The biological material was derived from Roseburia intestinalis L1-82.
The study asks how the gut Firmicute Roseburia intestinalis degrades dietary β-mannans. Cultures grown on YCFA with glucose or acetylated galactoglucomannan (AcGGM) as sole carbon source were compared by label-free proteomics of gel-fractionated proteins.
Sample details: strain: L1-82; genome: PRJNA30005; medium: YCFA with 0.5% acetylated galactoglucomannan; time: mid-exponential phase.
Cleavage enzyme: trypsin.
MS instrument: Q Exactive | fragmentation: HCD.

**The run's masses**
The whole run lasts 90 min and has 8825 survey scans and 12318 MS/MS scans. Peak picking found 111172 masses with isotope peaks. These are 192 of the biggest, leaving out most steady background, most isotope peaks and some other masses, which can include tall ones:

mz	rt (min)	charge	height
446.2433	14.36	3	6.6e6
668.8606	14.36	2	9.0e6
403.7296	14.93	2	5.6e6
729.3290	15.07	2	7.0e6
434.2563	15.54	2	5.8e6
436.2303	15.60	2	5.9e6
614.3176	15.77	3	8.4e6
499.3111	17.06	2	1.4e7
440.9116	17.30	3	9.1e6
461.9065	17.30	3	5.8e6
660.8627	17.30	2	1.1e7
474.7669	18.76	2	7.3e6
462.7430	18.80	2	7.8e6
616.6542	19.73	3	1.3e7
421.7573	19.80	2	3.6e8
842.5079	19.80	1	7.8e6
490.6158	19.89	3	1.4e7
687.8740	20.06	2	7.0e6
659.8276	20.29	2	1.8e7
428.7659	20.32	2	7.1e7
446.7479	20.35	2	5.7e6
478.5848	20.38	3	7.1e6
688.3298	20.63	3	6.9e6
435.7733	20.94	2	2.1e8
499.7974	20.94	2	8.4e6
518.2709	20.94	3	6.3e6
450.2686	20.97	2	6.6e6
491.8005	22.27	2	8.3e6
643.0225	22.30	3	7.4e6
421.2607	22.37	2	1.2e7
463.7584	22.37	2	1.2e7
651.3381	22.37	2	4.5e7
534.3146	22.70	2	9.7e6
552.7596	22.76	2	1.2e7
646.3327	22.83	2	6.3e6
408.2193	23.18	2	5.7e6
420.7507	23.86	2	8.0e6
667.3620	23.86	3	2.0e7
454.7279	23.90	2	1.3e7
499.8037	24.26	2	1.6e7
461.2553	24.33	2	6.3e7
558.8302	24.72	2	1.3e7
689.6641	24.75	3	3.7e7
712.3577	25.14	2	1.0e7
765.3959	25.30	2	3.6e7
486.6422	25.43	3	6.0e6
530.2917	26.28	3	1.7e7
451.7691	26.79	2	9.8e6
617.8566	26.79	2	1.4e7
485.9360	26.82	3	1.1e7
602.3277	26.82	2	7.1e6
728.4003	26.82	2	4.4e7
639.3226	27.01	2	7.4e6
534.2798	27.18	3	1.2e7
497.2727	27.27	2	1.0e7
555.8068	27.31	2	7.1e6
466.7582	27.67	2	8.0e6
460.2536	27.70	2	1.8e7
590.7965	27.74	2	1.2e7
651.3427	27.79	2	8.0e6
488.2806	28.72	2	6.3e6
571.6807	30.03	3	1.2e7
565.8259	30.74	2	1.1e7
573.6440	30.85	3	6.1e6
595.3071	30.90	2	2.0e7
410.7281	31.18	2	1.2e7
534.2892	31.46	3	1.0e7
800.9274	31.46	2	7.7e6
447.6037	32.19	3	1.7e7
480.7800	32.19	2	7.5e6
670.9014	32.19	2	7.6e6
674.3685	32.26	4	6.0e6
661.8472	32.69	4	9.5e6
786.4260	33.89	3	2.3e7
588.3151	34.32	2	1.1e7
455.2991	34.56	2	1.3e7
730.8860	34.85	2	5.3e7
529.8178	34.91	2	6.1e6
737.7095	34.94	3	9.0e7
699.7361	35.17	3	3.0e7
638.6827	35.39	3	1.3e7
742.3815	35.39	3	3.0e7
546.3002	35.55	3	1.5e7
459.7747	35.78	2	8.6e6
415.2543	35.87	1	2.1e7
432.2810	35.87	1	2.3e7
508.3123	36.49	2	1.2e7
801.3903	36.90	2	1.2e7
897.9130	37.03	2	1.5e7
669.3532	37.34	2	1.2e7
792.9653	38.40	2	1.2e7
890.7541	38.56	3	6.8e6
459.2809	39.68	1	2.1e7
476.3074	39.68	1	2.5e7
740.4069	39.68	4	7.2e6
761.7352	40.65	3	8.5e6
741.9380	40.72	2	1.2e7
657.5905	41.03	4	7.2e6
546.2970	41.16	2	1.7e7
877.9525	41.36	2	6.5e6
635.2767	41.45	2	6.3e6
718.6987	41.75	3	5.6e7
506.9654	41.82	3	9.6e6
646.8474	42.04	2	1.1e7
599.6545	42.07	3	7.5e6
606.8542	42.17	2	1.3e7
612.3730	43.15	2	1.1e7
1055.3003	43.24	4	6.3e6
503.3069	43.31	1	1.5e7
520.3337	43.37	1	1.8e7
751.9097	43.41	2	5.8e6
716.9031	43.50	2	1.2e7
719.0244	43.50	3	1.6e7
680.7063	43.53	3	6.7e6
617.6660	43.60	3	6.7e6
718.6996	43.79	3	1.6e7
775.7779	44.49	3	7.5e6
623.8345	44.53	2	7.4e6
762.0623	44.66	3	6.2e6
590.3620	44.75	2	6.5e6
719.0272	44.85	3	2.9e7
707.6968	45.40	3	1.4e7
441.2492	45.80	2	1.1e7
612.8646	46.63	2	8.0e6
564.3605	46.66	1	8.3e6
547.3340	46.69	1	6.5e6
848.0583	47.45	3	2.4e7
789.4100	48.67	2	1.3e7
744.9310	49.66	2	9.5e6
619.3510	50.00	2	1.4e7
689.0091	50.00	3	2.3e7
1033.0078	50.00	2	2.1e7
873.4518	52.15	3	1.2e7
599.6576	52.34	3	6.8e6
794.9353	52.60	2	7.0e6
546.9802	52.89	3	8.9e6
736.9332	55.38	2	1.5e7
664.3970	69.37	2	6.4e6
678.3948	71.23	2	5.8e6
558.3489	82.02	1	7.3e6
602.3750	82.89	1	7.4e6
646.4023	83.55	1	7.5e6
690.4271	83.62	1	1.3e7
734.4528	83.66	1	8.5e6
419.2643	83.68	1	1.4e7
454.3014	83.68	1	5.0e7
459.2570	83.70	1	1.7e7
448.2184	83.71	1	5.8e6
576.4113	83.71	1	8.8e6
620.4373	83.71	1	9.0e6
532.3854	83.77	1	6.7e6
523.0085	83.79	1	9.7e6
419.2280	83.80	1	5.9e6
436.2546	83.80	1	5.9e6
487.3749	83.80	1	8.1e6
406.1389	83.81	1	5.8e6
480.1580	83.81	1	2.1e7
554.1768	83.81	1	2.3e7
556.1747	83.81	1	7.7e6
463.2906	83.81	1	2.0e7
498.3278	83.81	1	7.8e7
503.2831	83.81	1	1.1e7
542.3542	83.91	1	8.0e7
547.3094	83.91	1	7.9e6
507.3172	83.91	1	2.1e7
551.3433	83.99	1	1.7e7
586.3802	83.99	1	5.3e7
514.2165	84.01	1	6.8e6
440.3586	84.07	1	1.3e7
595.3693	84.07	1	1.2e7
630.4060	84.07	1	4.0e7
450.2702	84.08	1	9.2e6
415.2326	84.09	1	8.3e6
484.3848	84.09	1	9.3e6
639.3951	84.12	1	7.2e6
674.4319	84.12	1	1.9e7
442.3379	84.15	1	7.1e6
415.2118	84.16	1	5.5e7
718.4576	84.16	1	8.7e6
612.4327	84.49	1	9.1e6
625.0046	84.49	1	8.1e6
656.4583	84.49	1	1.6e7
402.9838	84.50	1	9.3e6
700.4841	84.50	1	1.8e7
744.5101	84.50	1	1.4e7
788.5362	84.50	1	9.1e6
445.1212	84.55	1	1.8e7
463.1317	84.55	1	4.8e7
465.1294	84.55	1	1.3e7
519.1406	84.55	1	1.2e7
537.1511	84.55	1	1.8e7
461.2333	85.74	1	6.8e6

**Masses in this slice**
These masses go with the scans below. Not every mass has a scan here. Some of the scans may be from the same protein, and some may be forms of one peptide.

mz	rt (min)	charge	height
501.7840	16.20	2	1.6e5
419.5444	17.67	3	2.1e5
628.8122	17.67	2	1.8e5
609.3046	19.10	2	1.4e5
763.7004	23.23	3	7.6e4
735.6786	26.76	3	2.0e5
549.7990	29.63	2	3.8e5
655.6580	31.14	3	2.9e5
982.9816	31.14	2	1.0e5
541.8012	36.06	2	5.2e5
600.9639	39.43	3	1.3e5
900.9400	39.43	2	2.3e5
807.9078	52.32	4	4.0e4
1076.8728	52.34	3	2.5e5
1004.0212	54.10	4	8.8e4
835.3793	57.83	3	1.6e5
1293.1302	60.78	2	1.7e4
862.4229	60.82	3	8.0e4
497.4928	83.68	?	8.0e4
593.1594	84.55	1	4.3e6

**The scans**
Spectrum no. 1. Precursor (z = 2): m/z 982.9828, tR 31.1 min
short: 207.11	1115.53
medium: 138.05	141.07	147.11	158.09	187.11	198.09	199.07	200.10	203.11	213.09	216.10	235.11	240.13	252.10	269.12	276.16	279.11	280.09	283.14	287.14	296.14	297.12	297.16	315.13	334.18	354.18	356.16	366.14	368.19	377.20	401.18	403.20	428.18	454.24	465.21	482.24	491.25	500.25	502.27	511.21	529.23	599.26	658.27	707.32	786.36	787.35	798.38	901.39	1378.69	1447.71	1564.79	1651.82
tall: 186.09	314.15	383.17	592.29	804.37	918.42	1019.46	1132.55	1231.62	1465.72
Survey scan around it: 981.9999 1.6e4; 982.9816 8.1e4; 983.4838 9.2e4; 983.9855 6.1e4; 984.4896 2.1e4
Peak labels: y7 at 804.37, y10 at 1132.55, y13 at 1465.72, b3 at 314.15, b4-H2O at 383.17, y9 at 1019.46, y5 at 592.29, y8 at 918.42, y11 at 1231.62, b2 at 186.09, b4 at 401.18, b3-NH3 at 297.12, internal QS-H2O at 198.09, internal QS at 216.10, b5-H2O at 482.24, y12 at 1378.69, y4 at 491.25, a2 at 158.09, y15 at 1651.82, y14 at 1564.79, internal TNPD at 428.18, internal AQS-H2O at 269.12, y7-H2O at 786.36, y7-NH3 at 787.35, internal SF at 235.11, y3 at 377.20, internal PDTNTE at 658.27, internal AQ at 200.10, y8-NH3 at 901.39, internal VSF at 334.18, b3-H2O at 296.14, internal PD at 213.09, y13-H2O at 1447.71, internal PDTNT at 529.23, y1 at 147.11, y2 at 276.16, internal SV at 187.11, b5 at 500.25, y6 at 707.32, internal AQS at 287.14, internal SF-CO at 207.11
Interpretation: NAQSVSFVLTNPDTNTEK
Match probability: 99%
Alternatives: nothing close
Protein: Fibronectin type III domain protein (ROSINTL182_07683, C7GCP5)

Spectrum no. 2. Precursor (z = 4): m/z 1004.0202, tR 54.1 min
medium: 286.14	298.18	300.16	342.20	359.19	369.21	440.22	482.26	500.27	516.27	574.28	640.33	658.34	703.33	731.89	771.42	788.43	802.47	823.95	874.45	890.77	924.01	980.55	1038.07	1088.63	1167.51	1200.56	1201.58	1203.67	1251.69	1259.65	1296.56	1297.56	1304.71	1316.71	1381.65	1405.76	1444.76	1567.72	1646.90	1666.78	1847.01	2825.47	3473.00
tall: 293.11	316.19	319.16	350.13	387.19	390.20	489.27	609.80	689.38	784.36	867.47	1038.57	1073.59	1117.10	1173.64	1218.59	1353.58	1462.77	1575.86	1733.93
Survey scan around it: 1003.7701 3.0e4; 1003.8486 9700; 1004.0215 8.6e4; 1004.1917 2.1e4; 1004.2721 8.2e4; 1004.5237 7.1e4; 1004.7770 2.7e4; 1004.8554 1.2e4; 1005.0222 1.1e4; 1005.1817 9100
Peak labels: y15 at 1462.77, b12 at 1218.59, y23^2 at 1117.10, y4 at 390.20, internal YEG at 350.13, y24^2 at 1173.64, internal LSAD at 387.19, internal YE at 293.11, y16 at 1575.86, y3 at 319.16, y5 at 489.27, y22^2 at 1073.59, y18^2 at 867.47, y21^2 M+1 at 1038.57, b15^2 at 784.36, y18 at 1733.93, b12^2 at 609.80, b3 at 316.19, y7 at 689.38, y11 at 1088.63, y14 at 1405.76, y26^2 at 1251.69, y13 at 1304.71, y21^2 at 1038.07, y19^2 at 924.01, y17 at 1646.90, b12-H2O at 1200.56, y19 at 1847.01, y16^2 at 788.43, y12 at 1203.67, y8 at 802.47, b11^2 at 574.28, b15 at 1567.72, internal EKT at 359.19, b5 at 516.27, b13 at 1381.65, b16 at 1666.78, y17^2 at 823.95, internal ADI at 300.16, b4-H2O at 369.21, internal EGV at 286.14, internal DIL at 342.20, b8 at 874.45, y15^2 at 731.89, b3-H2O at 298.18, y20^2 at 980.55, y15-H2O at 1444.76
Interpretation: TITAEKTEESGAYEGVLSADILSALGTTDTGKISLVADGK at M+1
Match probability: 99%
Alternatives: nothing close
Protein: Fibronectin type III domain protein (ROSINTL182_07683, C7GCP5)

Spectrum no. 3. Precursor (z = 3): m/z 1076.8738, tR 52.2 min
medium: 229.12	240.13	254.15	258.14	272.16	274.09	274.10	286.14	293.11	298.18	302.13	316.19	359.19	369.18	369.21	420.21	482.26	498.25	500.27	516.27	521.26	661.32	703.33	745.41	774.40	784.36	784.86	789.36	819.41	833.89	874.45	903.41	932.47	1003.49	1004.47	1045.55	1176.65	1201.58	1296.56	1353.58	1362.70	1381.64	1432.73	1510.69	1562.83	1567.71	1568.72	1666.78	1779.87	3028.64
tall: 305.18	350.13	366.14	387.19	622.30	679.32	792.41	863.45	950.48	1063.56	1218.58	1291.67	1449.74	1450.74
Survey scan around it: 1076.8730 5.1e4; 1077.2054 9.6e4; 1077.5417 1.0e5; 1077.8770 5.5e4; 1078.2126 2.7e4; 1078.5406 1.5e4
Peak labels: y7 at 679.32, y10 at 950.48, y8 at 792.41, y11 at 1063.56, y3 at 305.18, y9 at 863.45, internal LSAD at 387.19, b12 at 1218.58, y15 M+1 at 1450.74, y15 at 1449.74, internal YEG at 350.13, y6 at 622.30, y13 at 1291.67, y5 at 521.26, y4 at 420.21, y16 at 1562.83, b9 at 1003.49, y14 at 1362.70, internal ESG at 274.10, internal YE at 293.11, b16 at 1666.78, b15^2 M+1 at 784.86, b3 at 316.19, b15 M+1 at 1568.72, y7-H2O at 661.32, b15 at 1567.71, b14 at 1510.69, b13 at 1381.64, b5 at 516.27, internal EK-H2O at 240.13, b15^2 at 784.36, b16^2 at 833.89, y12 at 1176.65, y10-H2O at 932.47, b5-H2O at 498.25, b4-H2O at 369.21, b8 at 874.45, internal EKT at 359.19, b17 at 1779.87, b3-H2O at 298.18, internal LSA-H2O at 254.15, y11-H2O at 1045.55, internal TAE at 302.13, b7 at 745.41, internal EK at 258.14, internal DI at 229.12, y8-H2O at 774.40, internal LSA at 272.16, internal EGV at 286.14
Interpretation: TITAEKTEESGAYEGVLSADILSALGTTDTGK
Match probability: 99%
Alternatives: nothing close
Protein: Fibronectin type III domain protein (ROSINTL182_07683, C7GCP5)

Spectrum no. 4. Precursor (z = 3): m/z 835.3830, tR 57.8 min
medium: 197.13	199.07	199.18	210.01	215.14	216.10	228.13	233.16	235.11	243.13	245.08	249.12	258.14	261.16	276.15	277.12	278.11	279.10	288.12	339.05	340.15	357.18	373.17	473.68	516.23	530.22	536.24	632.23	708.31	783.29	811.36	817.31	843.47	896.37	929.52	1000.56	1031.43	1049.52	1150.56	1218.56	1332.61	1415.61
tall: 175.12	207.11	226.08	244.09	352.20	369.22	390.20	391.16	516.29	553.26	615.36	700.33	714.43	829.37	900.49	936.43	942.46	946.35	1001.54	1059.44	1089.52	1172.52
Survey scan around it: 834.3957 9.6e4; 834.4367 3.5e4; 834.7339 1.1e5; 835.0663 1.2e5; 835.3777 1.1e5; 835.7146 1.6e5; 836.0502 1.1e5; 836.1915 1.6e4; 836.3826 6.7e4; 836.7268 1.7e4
Peak labels: y6 at 829.37, b9 at 1059.44, b8 at 946.35, y5 at 700.33, y7 at 942.46, y3 at 390.20, internal NE at 244.09, y4 at 553.26, y8 at 1089.52, b10 at 1172.52, internal NE-H2O at 226.08, internal NEF at 391.16, internal NE-CO at 216.10, y3-NH3 at 373.17, internal EL at 243.13, y10 at 1332.61, b7 at 817.31, internal EL-CO at 215.14, y2 at 276.15, y2-H2O at 258.14, b12 at 1415.61, internal IN at 228.13, y6-H2O at 811.36, internal EF at 277.12, internal FI-CO at 233.16, b5 at 632.23, b12^2 at 708.31, internal EF-CO at 249.12, y9 at 1218.56, b8^2 at 473.68, b9^2 at 530.22, internal FI at 261.16, internal INE at 357.18, y4-NH3 at 536.24, b2 at 279.10, internal YN at 278.11
Interpretation: YDDTHGQELINEFIEFYNEK
Match probability: 99%
Alternatives: nothing close
Protein: Fibronectin type III domain protein (ROSINTL182_07683, C7GCP5)

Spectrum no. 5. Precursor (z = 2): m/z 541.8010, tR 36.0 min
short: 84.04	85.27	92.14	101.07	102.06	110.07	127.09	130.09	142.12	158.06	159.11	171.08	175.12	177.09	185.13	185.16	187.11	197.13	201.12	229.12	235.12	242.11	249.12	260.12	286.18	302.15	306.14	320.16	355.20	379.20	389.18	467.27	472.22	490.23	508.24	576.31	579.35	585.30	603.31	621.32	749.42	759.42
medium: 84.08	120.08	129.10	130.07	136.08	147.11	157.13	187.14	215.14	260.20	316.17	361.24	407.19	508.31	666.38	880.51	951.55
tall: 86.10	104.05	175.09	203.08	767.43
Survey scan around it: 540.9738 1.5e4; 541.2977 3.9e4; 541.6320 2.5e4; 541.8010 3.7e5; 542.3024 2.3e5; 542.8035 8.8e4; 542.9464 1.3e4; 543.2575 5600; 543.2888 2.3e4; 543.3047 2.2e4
Peak labels: L/I immonium at 86.10, a2 at 175.09, b2 at 203.08, M immonium at 104.05, y7 at 767.43, y6 at 666.38, y8 at 880.51, y1-H2O at 129.10, F immonium at 120.08, y1 at 147.11, internal AI-CO at 157.13, y3 at 361.24, y9 at 951.55, K-NH3 immonium at 84.08, internal IT at 215.14, internal IT-CO at 187.14, y2 at 260.20, y4 at 508.31, internal TSAF at 407.19, b3 at 316.17, y1-NH3 at 130.09, internal AI at 185.13, y5 at 579.35, internal TSA-H2O at 242.11, internal TSA at 260.12, y7-H2O at 749.42, internal AIT at 286.18, internal IT-H2O at 197.13, internal AFT at 320.16, internal FT at 249.12, internal AFT-H2O at 302.15, internal SAF at 306.14, y9-H2O^2 at 467.27
Interpretation: MAITSAFTLK
Match probability: 99%
Alternatives: nothing close
Protein: Fibronectin type III domain protein (ROSINTL182_07683, C7GCP5)

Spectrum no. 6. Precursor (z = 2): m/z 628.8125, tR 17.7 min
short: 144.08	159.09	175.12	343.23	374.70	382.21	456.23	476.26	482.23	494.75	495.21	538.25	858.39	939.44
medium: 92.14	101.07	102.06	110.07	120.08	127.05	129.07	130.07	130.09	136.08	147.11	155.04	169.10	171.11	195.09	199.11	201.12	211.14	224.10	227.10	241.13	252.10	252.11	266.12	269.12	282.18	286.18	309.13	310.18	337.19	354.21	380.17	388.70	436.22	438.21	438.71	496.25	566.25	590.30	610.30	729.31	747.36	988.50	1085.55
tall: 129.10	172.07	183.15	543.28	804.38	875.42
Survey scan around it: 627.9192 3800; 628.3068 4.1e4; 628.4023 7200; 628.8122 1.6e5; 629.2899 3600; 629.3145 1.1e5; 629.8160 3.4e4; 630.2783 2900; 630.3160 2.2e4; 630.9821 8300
Peak labels: internal PI-CO at 183.15, y7 at 875.42, y1-H2O at 129.10, b2 at 172.07, y9^2 at 543.28, y6 at 804.38, internal PI at 211.14, b3 at 269.12, y1 at 147.11, H immonium at 110.07, b2-NH3 at 155.04, y1-NH3 at 130.09, a3 at 241.13, Y immonium at 136.08, y8 at 988.50, y4 at 610.30, internal AGHN at 380.17, y2 at 310.18, y9 at 1085.55, internal PIA at 282.18, b3-NH3 at 252.10, internal GHN at 309.13, internal GH at 195.09, a4 at 354.21, y5 at 747.36, internal AG-CO at 101.07, b5-NH3 at 436.22, internal AG at 129.07, internal HN at 252.11, internal AGH at 266.12, y3 at 496.25, y7^2 at 438.21, a2 at 144.08, internal GHNW at 495.21, y7-NH3 at 858.39, internal PIAGH at 476.26, W immonium at 159.09, y8^2 at 494.75, b4 at 382.21
Interpretation: GNPIAGHNWYK
Match probability: 99%
Alternatives: nothing close
Protein: Fibronectin type III domain protein (ROSINTL182_07683, C7GCP5)

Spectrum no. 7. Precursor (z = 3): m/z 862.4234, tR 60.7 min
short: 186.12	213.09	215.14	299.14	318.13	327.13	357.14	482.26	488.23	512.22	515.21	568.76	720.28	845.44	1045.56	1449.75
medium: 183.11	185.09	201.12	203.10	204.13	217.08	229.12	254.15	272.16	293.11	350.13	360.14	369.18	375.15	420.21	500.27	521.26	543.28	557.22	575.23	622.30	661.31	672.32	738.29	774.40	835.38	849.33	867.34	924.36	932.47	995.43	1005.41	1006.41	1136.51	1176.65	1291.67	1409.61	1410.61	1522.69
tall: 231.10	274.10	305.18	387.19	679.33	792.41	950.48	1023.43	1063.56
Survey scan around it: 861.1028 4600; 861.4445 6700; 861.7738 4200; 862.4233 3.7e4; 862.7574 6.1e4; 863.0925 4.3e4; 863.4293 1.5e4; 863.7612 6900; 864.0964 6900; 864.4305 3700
Compared with scan 3, this peptide measures about 643.35 Da lighter. The peaks in common include that scan's y6, y7, y8, y10, y11, y12, y13 and y15. Moved by the same mass: scan 3's b8 to 231.10 (b2 here), b9 to 360.14 (b3 here), b12 to 575.23 (b6 here), b13 to 738.29 (b7 here), b14 to 867.34 (b8 here).
Peak labels: y7 at 679.33, y10 at 950.48, y8 at 792.41, y3 at 305.18, y11 at 1063.56, b2 at 231.10, internal ESG at 274.10, internal LSAD at 387.19, b10 at 1023.43, y4 at 420.21, b14 M+1 at 1410.61, b14 at 1409.61, y6 at 622.30, y5 at 521.26, a2 at 203.10, internal LS at 201.12, y2 at 204.13, b8 at 867.34, y7-H2O at 661.31, b7 at 738.29, b3 at 360.14, b6 at 575.23, b6-H2O at 557.22, b9 at 924.36, b11 at 1136.51, internal LSA-H2O at 254.15, y10-H2O at 932.47, internal LS-H2O at 183.11, internal LSA at 272.16, b10-H2O M+1 at 1006.41, b10-H2O at 1005.41, internal ES at 217.08, internal DI at 229.12, y13 at 1291.67, internal YE at 293.11, b15 at 1522.69, y12 at 1176.65, internal YEG at 350.13, b8-H2O at 849.33, a10 at 995.43, y8-H2O at 774.40, internal GTTD at 375.15, y11-H2O at 1045.56, b7-H2O at 720.28, y9-H2O at 845.44, y2-H2O at 186.12, y15 at 1449.75, b2-H2O at 213.09, internal TTD at 318.13
Interpretation: TEESGAYEGVLSADILSALGTTDTGK
Match probability: 99%
Alternatives: nothing close
Protein: Fibronectin type III domain protein (ROSINTL182_07683, C7GCP5)

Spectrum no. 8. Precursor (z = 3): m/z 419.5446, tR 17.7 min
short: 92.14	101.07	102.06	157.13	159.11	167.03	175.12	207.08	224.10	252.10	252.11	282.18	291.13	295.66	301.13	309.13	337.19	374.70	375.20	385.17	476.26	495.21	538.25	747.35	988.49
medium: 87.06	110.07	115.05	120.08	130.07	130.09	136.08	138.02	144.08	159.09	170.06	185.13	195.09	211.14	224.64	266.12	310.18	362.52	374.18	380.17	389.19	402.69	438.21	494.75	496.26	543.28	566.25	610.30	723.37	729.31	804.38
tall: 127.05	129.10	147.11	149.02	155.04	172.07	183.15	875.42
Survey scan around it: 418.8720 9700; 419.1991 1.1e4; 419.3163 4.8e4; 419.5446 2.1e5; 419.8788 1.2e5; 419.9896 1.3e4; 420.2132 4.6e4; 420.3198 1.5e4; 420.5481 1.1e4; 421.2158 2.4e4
Same neutral mass as scan 6, in a different charge state and at about the same time. The peaks in common include scan 6's y4, y5, y6, y7, y7^2, y8, y8^2 and y9^2.
Peak labels: internal PI-CO at 183.15, b2-NH3 at 155.04, b2 at 172.07, y1-H2O at 129.10, y7 at 875.42, y1 at 147.11, internal PI at 211.14, y1-NH3 at 130.09, H immonium at 110.07, y7^2 at 438.21, y9^3 at 362.52, Y immonium at 136.08, y2 at 310.18, W immonium at 159.09, y6 at 804.38, y8^2 at 494.75, internal AGHN at 380.17, y5^2 at 374.18, a2 at 144.08, y3 at 496.26, y4 at 610.30, y9^2 at 543.28, y6^2 at 402.69, internal AGH at 266.12, internal GH at 195.09, N immonium at 87.06, internal IA at 185.13, internal IA-CO at 157.13, y8 at 988.49, internal GHN at 309.13, y5 at 747.35, internal NW at 301.13, b3-NH3 at 252.10, internal PIA at 282.18, internal HN at 252.11, internal PIAGH at 476.26, internal GHNW at 495.21
Interpretation: GNPIAGHNWYK
Match probability: 99%
Alternatives: nothing close
Protein: Fibronectin type III domain protein (ROSINTL182_07683, C7GCP5)

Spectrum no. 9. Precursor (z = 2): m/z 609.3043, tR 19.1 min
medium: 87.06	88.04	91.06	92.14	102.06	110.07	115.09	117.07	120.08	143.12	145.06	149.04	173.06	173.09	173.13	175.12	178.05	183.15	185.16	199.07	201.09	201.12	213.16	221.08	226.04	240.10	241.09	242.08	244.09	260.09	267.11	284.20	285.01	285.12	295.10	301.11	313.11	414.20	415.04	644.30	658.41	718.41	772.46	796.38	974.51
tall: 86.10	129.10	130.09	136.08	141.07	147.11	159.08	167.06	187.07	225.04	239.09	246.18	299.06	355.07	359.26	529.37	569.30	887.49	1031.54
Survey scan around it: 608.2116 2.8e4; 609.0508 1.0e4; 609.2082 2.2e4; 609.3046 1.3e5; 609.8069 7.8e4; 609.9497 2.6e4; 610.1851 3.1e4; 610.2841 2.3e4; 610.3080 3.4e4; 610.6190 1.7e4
Peak labels: y1 at 147.11, b2 at 187.07, y1-H2O at 129.10, L/I immonium at 86.10, a2 at 159.08, y3 at 359.26, y1-NH3 at 130.09, y2 at 246.18, y10 at 1031.54, y5 at 529.37, y8 at 887.49, y7 at 772.46, b3 at 244.09, y6 at 658.41, internal GIL at 284.20, E immonium at 102.06, internal GS at 145.06, D immonium at 88.04, y9 at 974.51, b4-H2O at 313.11, internal DG at 173.06, internal DGS-H2O at 242.08, internal DGS at 260.09, internal LV-CO at 185.16, internal LV at 213.16, internal NEGI at 414.20, internal GS-CO at 117.07, N immonium at 87.06, internal NEG at 301.11
Interpretation: ADGSDNEGILVK
Match probability: 99%
Alternatives: nothing close
Protein: Fibronectin type III domain protein (ROSINTL182_07683, C7GCP5)

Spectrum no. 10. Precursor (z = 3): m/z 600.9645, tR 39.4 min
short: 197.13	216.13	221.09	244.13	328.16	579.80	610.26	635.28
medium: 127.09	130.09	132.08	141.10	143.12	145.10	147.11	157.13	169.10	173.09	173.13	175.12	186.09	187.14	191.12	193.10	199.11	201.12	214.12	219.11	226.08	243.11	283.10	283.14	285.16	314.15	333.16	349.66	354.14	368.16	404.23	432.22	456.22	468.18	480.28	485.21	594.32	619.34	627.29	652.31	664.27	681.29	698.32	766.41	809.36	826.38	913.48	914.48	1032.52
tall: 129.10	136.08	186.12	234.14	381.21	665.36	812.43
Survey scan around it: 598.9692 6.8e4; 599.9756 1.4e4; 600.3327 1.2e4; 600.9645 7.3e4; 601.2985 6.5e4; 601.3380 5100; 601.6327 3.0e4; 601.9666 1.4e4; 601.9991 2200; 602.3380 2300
Peak labels: Y immonium at 136.08, a2 at 186.12, y6 at 665.36, y3 at 381.21, y7 at 812.43, y2 at 234.14, y1-H2O at 129.10, b2 at 214.12, y9 at 1032.52, internal GY-CO at 193.10, b7 at 698.32, y5 at 594.32, internal NQ at 243.11, internal FAN at 333.16, y1 at 147.11, internal ANV at 285.16, internal QG at 186.09, b6 at 627.29, b7-NH3 at 681.29, y4 at 480.28, internal FANV at 432.22, y1-NH3 at 130.09, internal GNAA at 314.15, internal FA at 219.11, internal FA-CO at 191.12, b9-NH3 at 809.36, b4 at 456.22, b9 at 826.38, internal GYF at 368.16, b3 at 328.16, internal GY at 221.09, b6-NH3 at 610.26, y2-H2O at 216.13
Interpretation: NVNQGNAAGYFANVFSK
Match probability: 99%
Alternatives: nothing close
Protein: Fibronectin type III domain protein (ROSINTL182_07683, C7GCP5)

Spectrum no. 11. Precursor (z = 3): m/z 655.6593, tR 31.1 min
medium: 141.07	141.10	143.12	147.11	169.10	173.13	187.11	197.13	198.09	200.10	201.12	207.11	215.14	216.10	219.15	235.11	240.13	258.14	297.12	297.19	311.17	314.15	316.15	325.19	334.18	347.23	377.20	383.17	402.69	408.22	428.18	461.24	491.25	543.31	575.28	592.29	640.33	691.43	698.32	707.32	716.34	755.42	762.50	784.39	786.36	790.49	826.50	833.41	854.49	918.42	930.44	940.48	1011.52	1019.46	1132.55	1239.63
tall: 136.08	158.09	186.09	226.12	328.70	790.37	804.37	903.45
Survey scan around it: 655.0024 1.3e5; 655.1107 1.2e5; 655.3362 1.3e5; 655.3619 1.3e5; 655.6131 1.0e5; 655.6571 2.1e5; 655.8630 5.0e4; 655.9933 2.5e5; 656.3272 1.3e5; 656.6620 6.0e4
The same neutral mass as scan 1, at another charge and at about the same time. Recurring here: scan 1's y3, y4, y5, y6, y7, y8, y9 and y10.
Peak labels: y7 at 804.37, a2 at 158.09, b2 at 186.09, y8 at 918.42, y5 at 592.29, y7^2 at 402.69, y9 at 1019.46, b3 at 314.15, y1 at 147.11, y10 at 1132.55, y6 at 707.32, y2-H2O at 258.14, b3-NH3 at 297.12, b4-H2O at 383.17, internal VSF at 334.18, y3 at 377.20, b7-H2O at 716.34, y4 at 491.25, y7-H2O at 786.36, internal TNPD at 428.18, b8 at 833.41
Interpretation: NAQSVSFVLTNPDTNTEK
Match probability: 99%
Alternatives: nothing close
Protein: Fibronectin type III domain protein (ROSINTL182_07683, C7GCP5)

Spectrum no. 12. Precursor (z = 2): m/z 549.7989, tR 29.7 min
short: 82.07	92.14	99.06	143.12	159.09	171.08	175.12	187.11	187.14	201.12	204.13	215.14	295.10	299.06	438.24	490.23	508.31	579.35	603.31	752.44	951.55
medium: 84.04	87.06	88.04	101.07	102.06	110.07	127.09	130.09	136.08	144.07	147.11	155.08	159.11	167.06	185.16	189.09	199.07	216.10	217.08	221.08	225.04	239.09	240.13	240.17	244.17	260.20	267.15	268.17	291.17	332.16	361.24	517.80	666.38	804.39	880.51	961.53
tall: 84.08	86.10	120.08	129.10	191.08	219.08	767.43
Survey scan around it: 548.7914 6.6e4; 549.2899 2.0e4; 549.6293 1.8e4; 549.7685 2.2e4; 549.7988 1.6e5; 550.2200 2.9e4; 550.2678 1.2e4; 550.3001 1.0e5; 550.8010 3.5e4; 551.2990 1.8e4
Against scan 5, the neutral mass is about 16.00 Da heavier. Recurring here: scan 5's y2, y3, y4, y5, y6, y7, y8 and y9. Moved by the same mass: scan 5's b2 to 219.08, b3 to 332.16.
Peak labels: L/I immonium at 86.10, a2 at 191.08, F immonium at 120.08, b2 at 219.08, y7 at 767.43, y1-H2O at 129.10, K-NH3 immonium at 84.08, y1 at 147.11, b3 at 332.16, y8 at 880.51, b3-CH4SO at 268.17, y3 at 361.24, y6 at 666.38, y1-NH3 at 130.09, y2 at 260.20, b2-CH4SO at 155.08, internal TS at 189.09, precursor-CH4SO^2 at 517.80, y5 at 579.35, y4 at 508.31, internal IT at 215.14, y9 at 951.55, internal TS-H2O at 171.08, internal IT-CO at 187.14
Interpretation: M(+15.99)AITSAFTLK
Match probability: 99%
Alternatives: nothing close
Protein: Fibronectin type III domain protein (ROSINTL182_07683, C7GCP5)

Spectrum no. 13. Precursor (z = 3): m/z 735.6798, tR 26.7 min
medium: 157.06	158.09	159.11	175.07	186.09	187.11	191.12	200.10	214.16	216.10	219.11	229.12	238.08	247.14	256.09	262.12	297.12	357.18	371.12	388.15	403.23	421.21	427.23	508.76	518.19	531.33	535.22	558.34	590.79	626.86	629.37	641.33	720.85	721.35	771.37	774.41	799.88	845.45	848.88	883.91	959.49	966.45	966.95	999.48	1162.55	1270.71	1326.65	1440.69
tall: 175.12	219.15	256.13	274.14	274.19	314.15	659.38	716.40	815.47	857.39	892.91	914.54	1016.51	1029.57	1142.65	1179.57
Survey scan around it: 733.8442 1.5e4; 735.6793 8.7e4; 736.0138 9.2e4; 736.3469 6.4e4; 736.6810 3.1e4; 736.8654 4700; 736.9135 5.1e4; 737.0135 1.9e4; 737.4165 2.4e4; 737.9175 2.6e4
Peak labels: b3-H2O at 256.13, y9 at 1016.51, y10 at 1179.57, y2 at 274.19, b3 at 274.14, y5 at 659.38, y1 at 175.12, y15^2 at 857.39, y16^2 at 892.91, internal VF-CO at 219.15, b2 at 175.07, y3 at 403.23, y6 at 774.41, y11 at 1326.65, y7 at 845.45, internal FA-CO at 191.12, internal NA at 186.09, y14^2 at 799.88, internal FA at 219.11, y17^2 M+1 at 966.95, y8 at 959.49, y15-NH3^2 at 848.88, internal TN at 216.10, y1-NH3 at 158.09, internal VF at 247.14, y9-NH3 at 999.48, b2-H2O at 157.06, y12 at 1440.69, y4 at 531.33, y10-NH3 at 1162.55, internal EV at 229.12, y12^2 M+1 at 721.35, b4 at 421.21, y17^2 at 966.45, internal N(+0.98)GTN at 388.15, y13^2 at 771.37, internal SV-CO at 159.11, y12^2 at 720.85, y16-H2O^2 at 883.91, internal SV at 187.11, internal NF at 262.12, y9^2 at 508.76
Interpretation: SSVFAN(+0.98)GTNFYGNADQKEVR
Match probability: 99%
Alternatives: nothing close
Protein: Fibronectin type III domain protein (ROSINTL182_07683, C7GCP5)

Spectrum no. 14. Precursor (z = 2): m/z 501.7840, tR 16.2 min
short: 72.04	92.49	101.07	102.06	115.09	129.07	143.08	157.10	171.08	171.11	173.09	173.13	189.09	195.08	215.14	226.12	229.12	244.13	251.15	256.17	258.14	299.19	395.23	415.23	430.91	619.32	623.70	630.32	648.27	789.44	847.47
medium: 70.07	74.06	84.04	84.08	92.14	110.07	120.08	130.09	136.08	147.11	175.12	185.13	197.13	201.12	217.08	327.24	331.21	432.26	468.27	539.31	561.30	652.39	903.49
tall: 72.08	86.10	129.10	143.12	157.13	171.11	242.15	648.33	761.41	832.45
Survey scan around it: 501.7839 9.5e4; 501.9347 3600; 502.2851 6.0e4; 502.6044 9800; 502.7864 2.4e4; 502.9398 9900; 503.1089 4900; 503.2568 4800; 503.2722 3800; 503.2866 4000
Peak labels: V immonium at 72.08, b2 at 171.11, y6 at 648.33, L/I immonium at 86.10, b3 at 242.15, a2 at 143.12, y8 at 832.45, internal GV-CO at 129.10, internal AI-CO at 157.13, y7 at 761.41, y1 at 175.12, y4 at 432.26, y9 at 903.49, y5 at 561.30, internal IS at 201.12, T immonium at 74.06, E-H2O immonium at 84.04, y3 at 331.21, internal SE at 217.08, internal AI at 185.13, internal AA-CO at 115.09, internal GV at 157.10, internal AA at 143.08, E immonium at 102.06, internal TGV at 258.14, internal IS-CO at 173.13, internal AAI at 256.17, y4-NH3 at 415.23, y6-H2O at 630.32, internal SE-CO at 189.09
Interpretation: VAAISETGVR
Match probability: 99%
Alternatives: nothing close
Protein: Fibronectin type III domain protein (ROSINTL182_07683, C7GCP5)

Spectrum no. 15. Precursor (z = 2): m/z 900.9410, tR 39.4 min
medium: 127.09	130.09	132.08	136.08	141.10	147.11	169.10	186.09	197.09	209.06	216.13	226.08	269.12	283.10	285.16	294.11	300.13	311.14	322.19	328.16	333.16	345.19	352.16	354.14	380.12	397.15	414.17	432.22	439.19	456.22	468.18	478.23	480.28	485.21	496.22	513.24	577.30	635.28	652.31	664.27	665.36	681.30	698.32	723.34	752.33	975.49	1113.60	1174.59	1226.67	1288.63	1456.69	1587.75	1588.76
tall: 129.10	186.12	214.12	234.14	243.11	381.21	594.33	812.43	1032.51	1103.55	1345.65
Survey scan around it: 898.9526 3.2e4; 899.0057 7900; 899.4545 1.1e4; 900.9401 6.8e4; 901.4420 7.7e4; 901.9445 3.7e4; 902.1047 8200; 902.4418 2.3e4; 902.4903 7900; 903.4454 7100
Same neutral mass as scan 10, in a different charge state and at about the same time. The peaks in common include scan 10's y1, y2, y3, y4, y5, y6, y7 and y9.
Peak labels: a2 at 186.12, b2 at 214.12, y3 at 381.21, y9 at 1032.51, y10 at 1103.55, internal NQ at 243.11, y2 at 234.14, y13 at 1345.65, y7 at 812.43, y5 at 594.33, y1-H2O at 129.10, y6 at 665.36, b3 at 328.16, y11 at 1174.59, y4 at 480.28, y1 at 147.11, y8 at 975.49, y12 at 1288.63, Y immonium at 136.08, b7-NH3 at 681.30, b4 at 456.22, b4-NH3 at 439.19, internal FAN at 333.16, y14-NH3 at 1456.69, internal NQG at 300.13, internal QG at 186.09, b5-NH3 at 496.22, y15 M+1 at 1588.76, internal NQGN at 414.17, internal ANV at 285.16, y1-NH3 at 130.09, b3-NH3 at 311.14, y15 at 1587.75, b7 at 698.32, y5-NH3 at 577.30, b2-NH3 at 197.09, internal FANV at 432.22, b8-NH3 at 752.33, y2-H2O at 216.13, b5 at 513.24
Interpretation: NVNQGNAAGYFANVFSK
Match probability: 99%
Alternatives: nothing close
Protein: Fibronectin type III domain protein (ROSINTL182_07683, C7GCP5)

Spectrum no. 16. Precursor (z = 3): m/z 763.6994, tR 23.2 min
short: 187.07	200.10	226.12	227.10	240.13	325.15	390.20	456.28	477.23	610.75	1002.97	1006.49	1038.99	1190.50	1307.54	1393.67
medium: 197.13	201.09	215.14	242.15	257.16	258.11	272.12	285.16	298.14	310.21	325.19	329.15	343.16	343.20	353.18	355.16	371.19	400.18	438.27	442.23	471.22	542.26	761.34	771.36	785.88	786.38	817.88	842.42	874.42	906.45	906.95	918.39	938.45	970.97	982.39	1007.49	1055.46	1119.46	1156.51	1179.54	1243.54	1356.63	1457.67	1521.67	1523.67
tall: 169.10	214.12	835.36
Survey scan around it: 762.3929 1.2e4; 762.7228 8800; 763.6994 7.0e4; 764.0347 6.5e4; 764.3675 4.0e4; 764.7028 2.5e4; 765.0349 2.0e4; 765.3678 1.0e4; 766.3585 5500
Peak labels: b3 at 214.12, y7 at 835.36, b4 at 285.16, internal AEG at 258.11, y7-CH4SO at 771.36, internal GAI at 242.15, internal AAEG at 329.15, internal AAE at 272.12, y14-CH4SO^2 M+1 at 786.38, internal AAAE at 343.16, y17^2 at 938.45, a4 at 257.16, y17-CH4SO^2 M+1 at 906.95, y14^2 at 817.88, y11-CH4SO at 1243.54, y13-CH4SO at 1457.67, y14-CH4SO^2 at 785.88, y17-CH4SO^2 at 906.45, y12-CH4SO at 1356.63, y13^2 at 761.34, y15-CH4SO^2 at 842.42, b6 at 471.22, b7 at 542.26, y15^2 at 874.42, y8-CH4SO at 918.39, y9-CH4SO at 1055.46, y9 at 1119.46, y13 at 1521.67, y18-CH4SO^2 at 970.97, y10-CH4SO at 1156.51, internal EGAI at 371.19, y8 at 982.39, y3 at 390.20, y4 at 477.23, y11 at 1307.54, y18^2 at 1002.97, y10^2 at 610.75
Interpretation: AAAAEGAIITLSTHM(+15.99)PNM(+15.99)SNEK
Match probability: 99%
Alternatives: nothing close
Protein: Fibronectin type III domain protein (ROSINTL182_07683, C7GCP5)

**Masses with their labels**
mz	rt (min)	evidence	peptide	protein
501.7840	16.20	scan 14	VAAISETGVR	Fibronectin type III domain protein (C7GCP5)
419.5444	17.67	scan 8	GNPIAGHNWYK	Fibronectin type III domain protein (C7GCP5)
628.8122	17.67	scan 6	GNPIAGHNWYK	Fibronectin type III domain protein (C7GCP5)
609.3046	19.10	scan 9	ADGSDNEGILVK	Fibronectin type III domain protein (C7GCP5)
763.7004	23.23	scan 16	AAAAEGAIITLSTHM(+15.99)PNM(+15.99)SNEK	Fibronectin type III domain protein (C7GCP5)
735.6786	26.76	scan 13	SSVFAN(+0.98)GTNFYGNADQKEVR	Fibronectin type III domain protein (C7GCP5)
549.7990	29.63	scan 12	M(+15.99)AITSAFTLK	Fibronectin type III domain protein (C7GCP5)
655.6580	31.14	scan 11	NAQSVSFVLTNPDTNTEK	Fibronectin type III domain protein (C7GCP5)
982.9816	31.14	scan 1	NAQSVSFVLTNPDTNTEK	Fibronectin type III domain protein (C7GCP5)
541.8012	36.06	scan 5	MAITSAFTLK	Fibronectin type III domain protein (C7GCP5)
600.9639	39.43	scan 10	NVNQGNAAGYFANVFSK	Fibronectin type III domain protein (C7GCP5)
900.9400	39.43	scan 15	NVNQGNAAGYFANVFSK	Fibronectin type III domain protein (C7GCP5)
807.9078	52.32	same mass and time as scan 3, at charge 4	TITAEKTEESGAYEGVLSADILSALGTTDTGK	Fibronectin type III domain protein (C7GCP5)
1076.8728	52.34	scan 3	TITAEKTEESGAYEGVLSADILSALGTTDTGK	Fibronectin type III domain protein (C7GCP5)
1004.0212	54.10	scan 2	TITAEKTEESGAYEGVLSADILSALGTTDTGKISLVADGK at M+1	Fibronectin type III domain protein (C7GCP5)
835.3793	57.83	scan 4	YDDTHGQELINEFIEFYNEK	Fibronectin type III domain protein (C7GCP5)
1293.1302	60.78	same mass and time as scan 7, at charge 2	TEESGAYEGVLSADILSALGTTDTGK	Fibronectin type III domain protein (C7GCP5)
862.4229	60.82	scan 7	TEESGAYEGVLSADILSALGTTDTGK	Fibronectin type III domain protein (C7GCP5)
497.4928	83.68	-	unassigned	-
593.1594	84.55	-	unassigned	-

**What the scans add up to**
- Scans 1, 2, 3, 4, 5, 6, 7, 8, 9, 10, 11, 12, 13, 14, 15 and 16: 12 peptides of Fibronectin type III domain protein (ROSINTL182_07683, C7GCP5). These scans cover residues 487-508, 682-691, 695-717, 748-814 and 819-876 of its 1320 residues.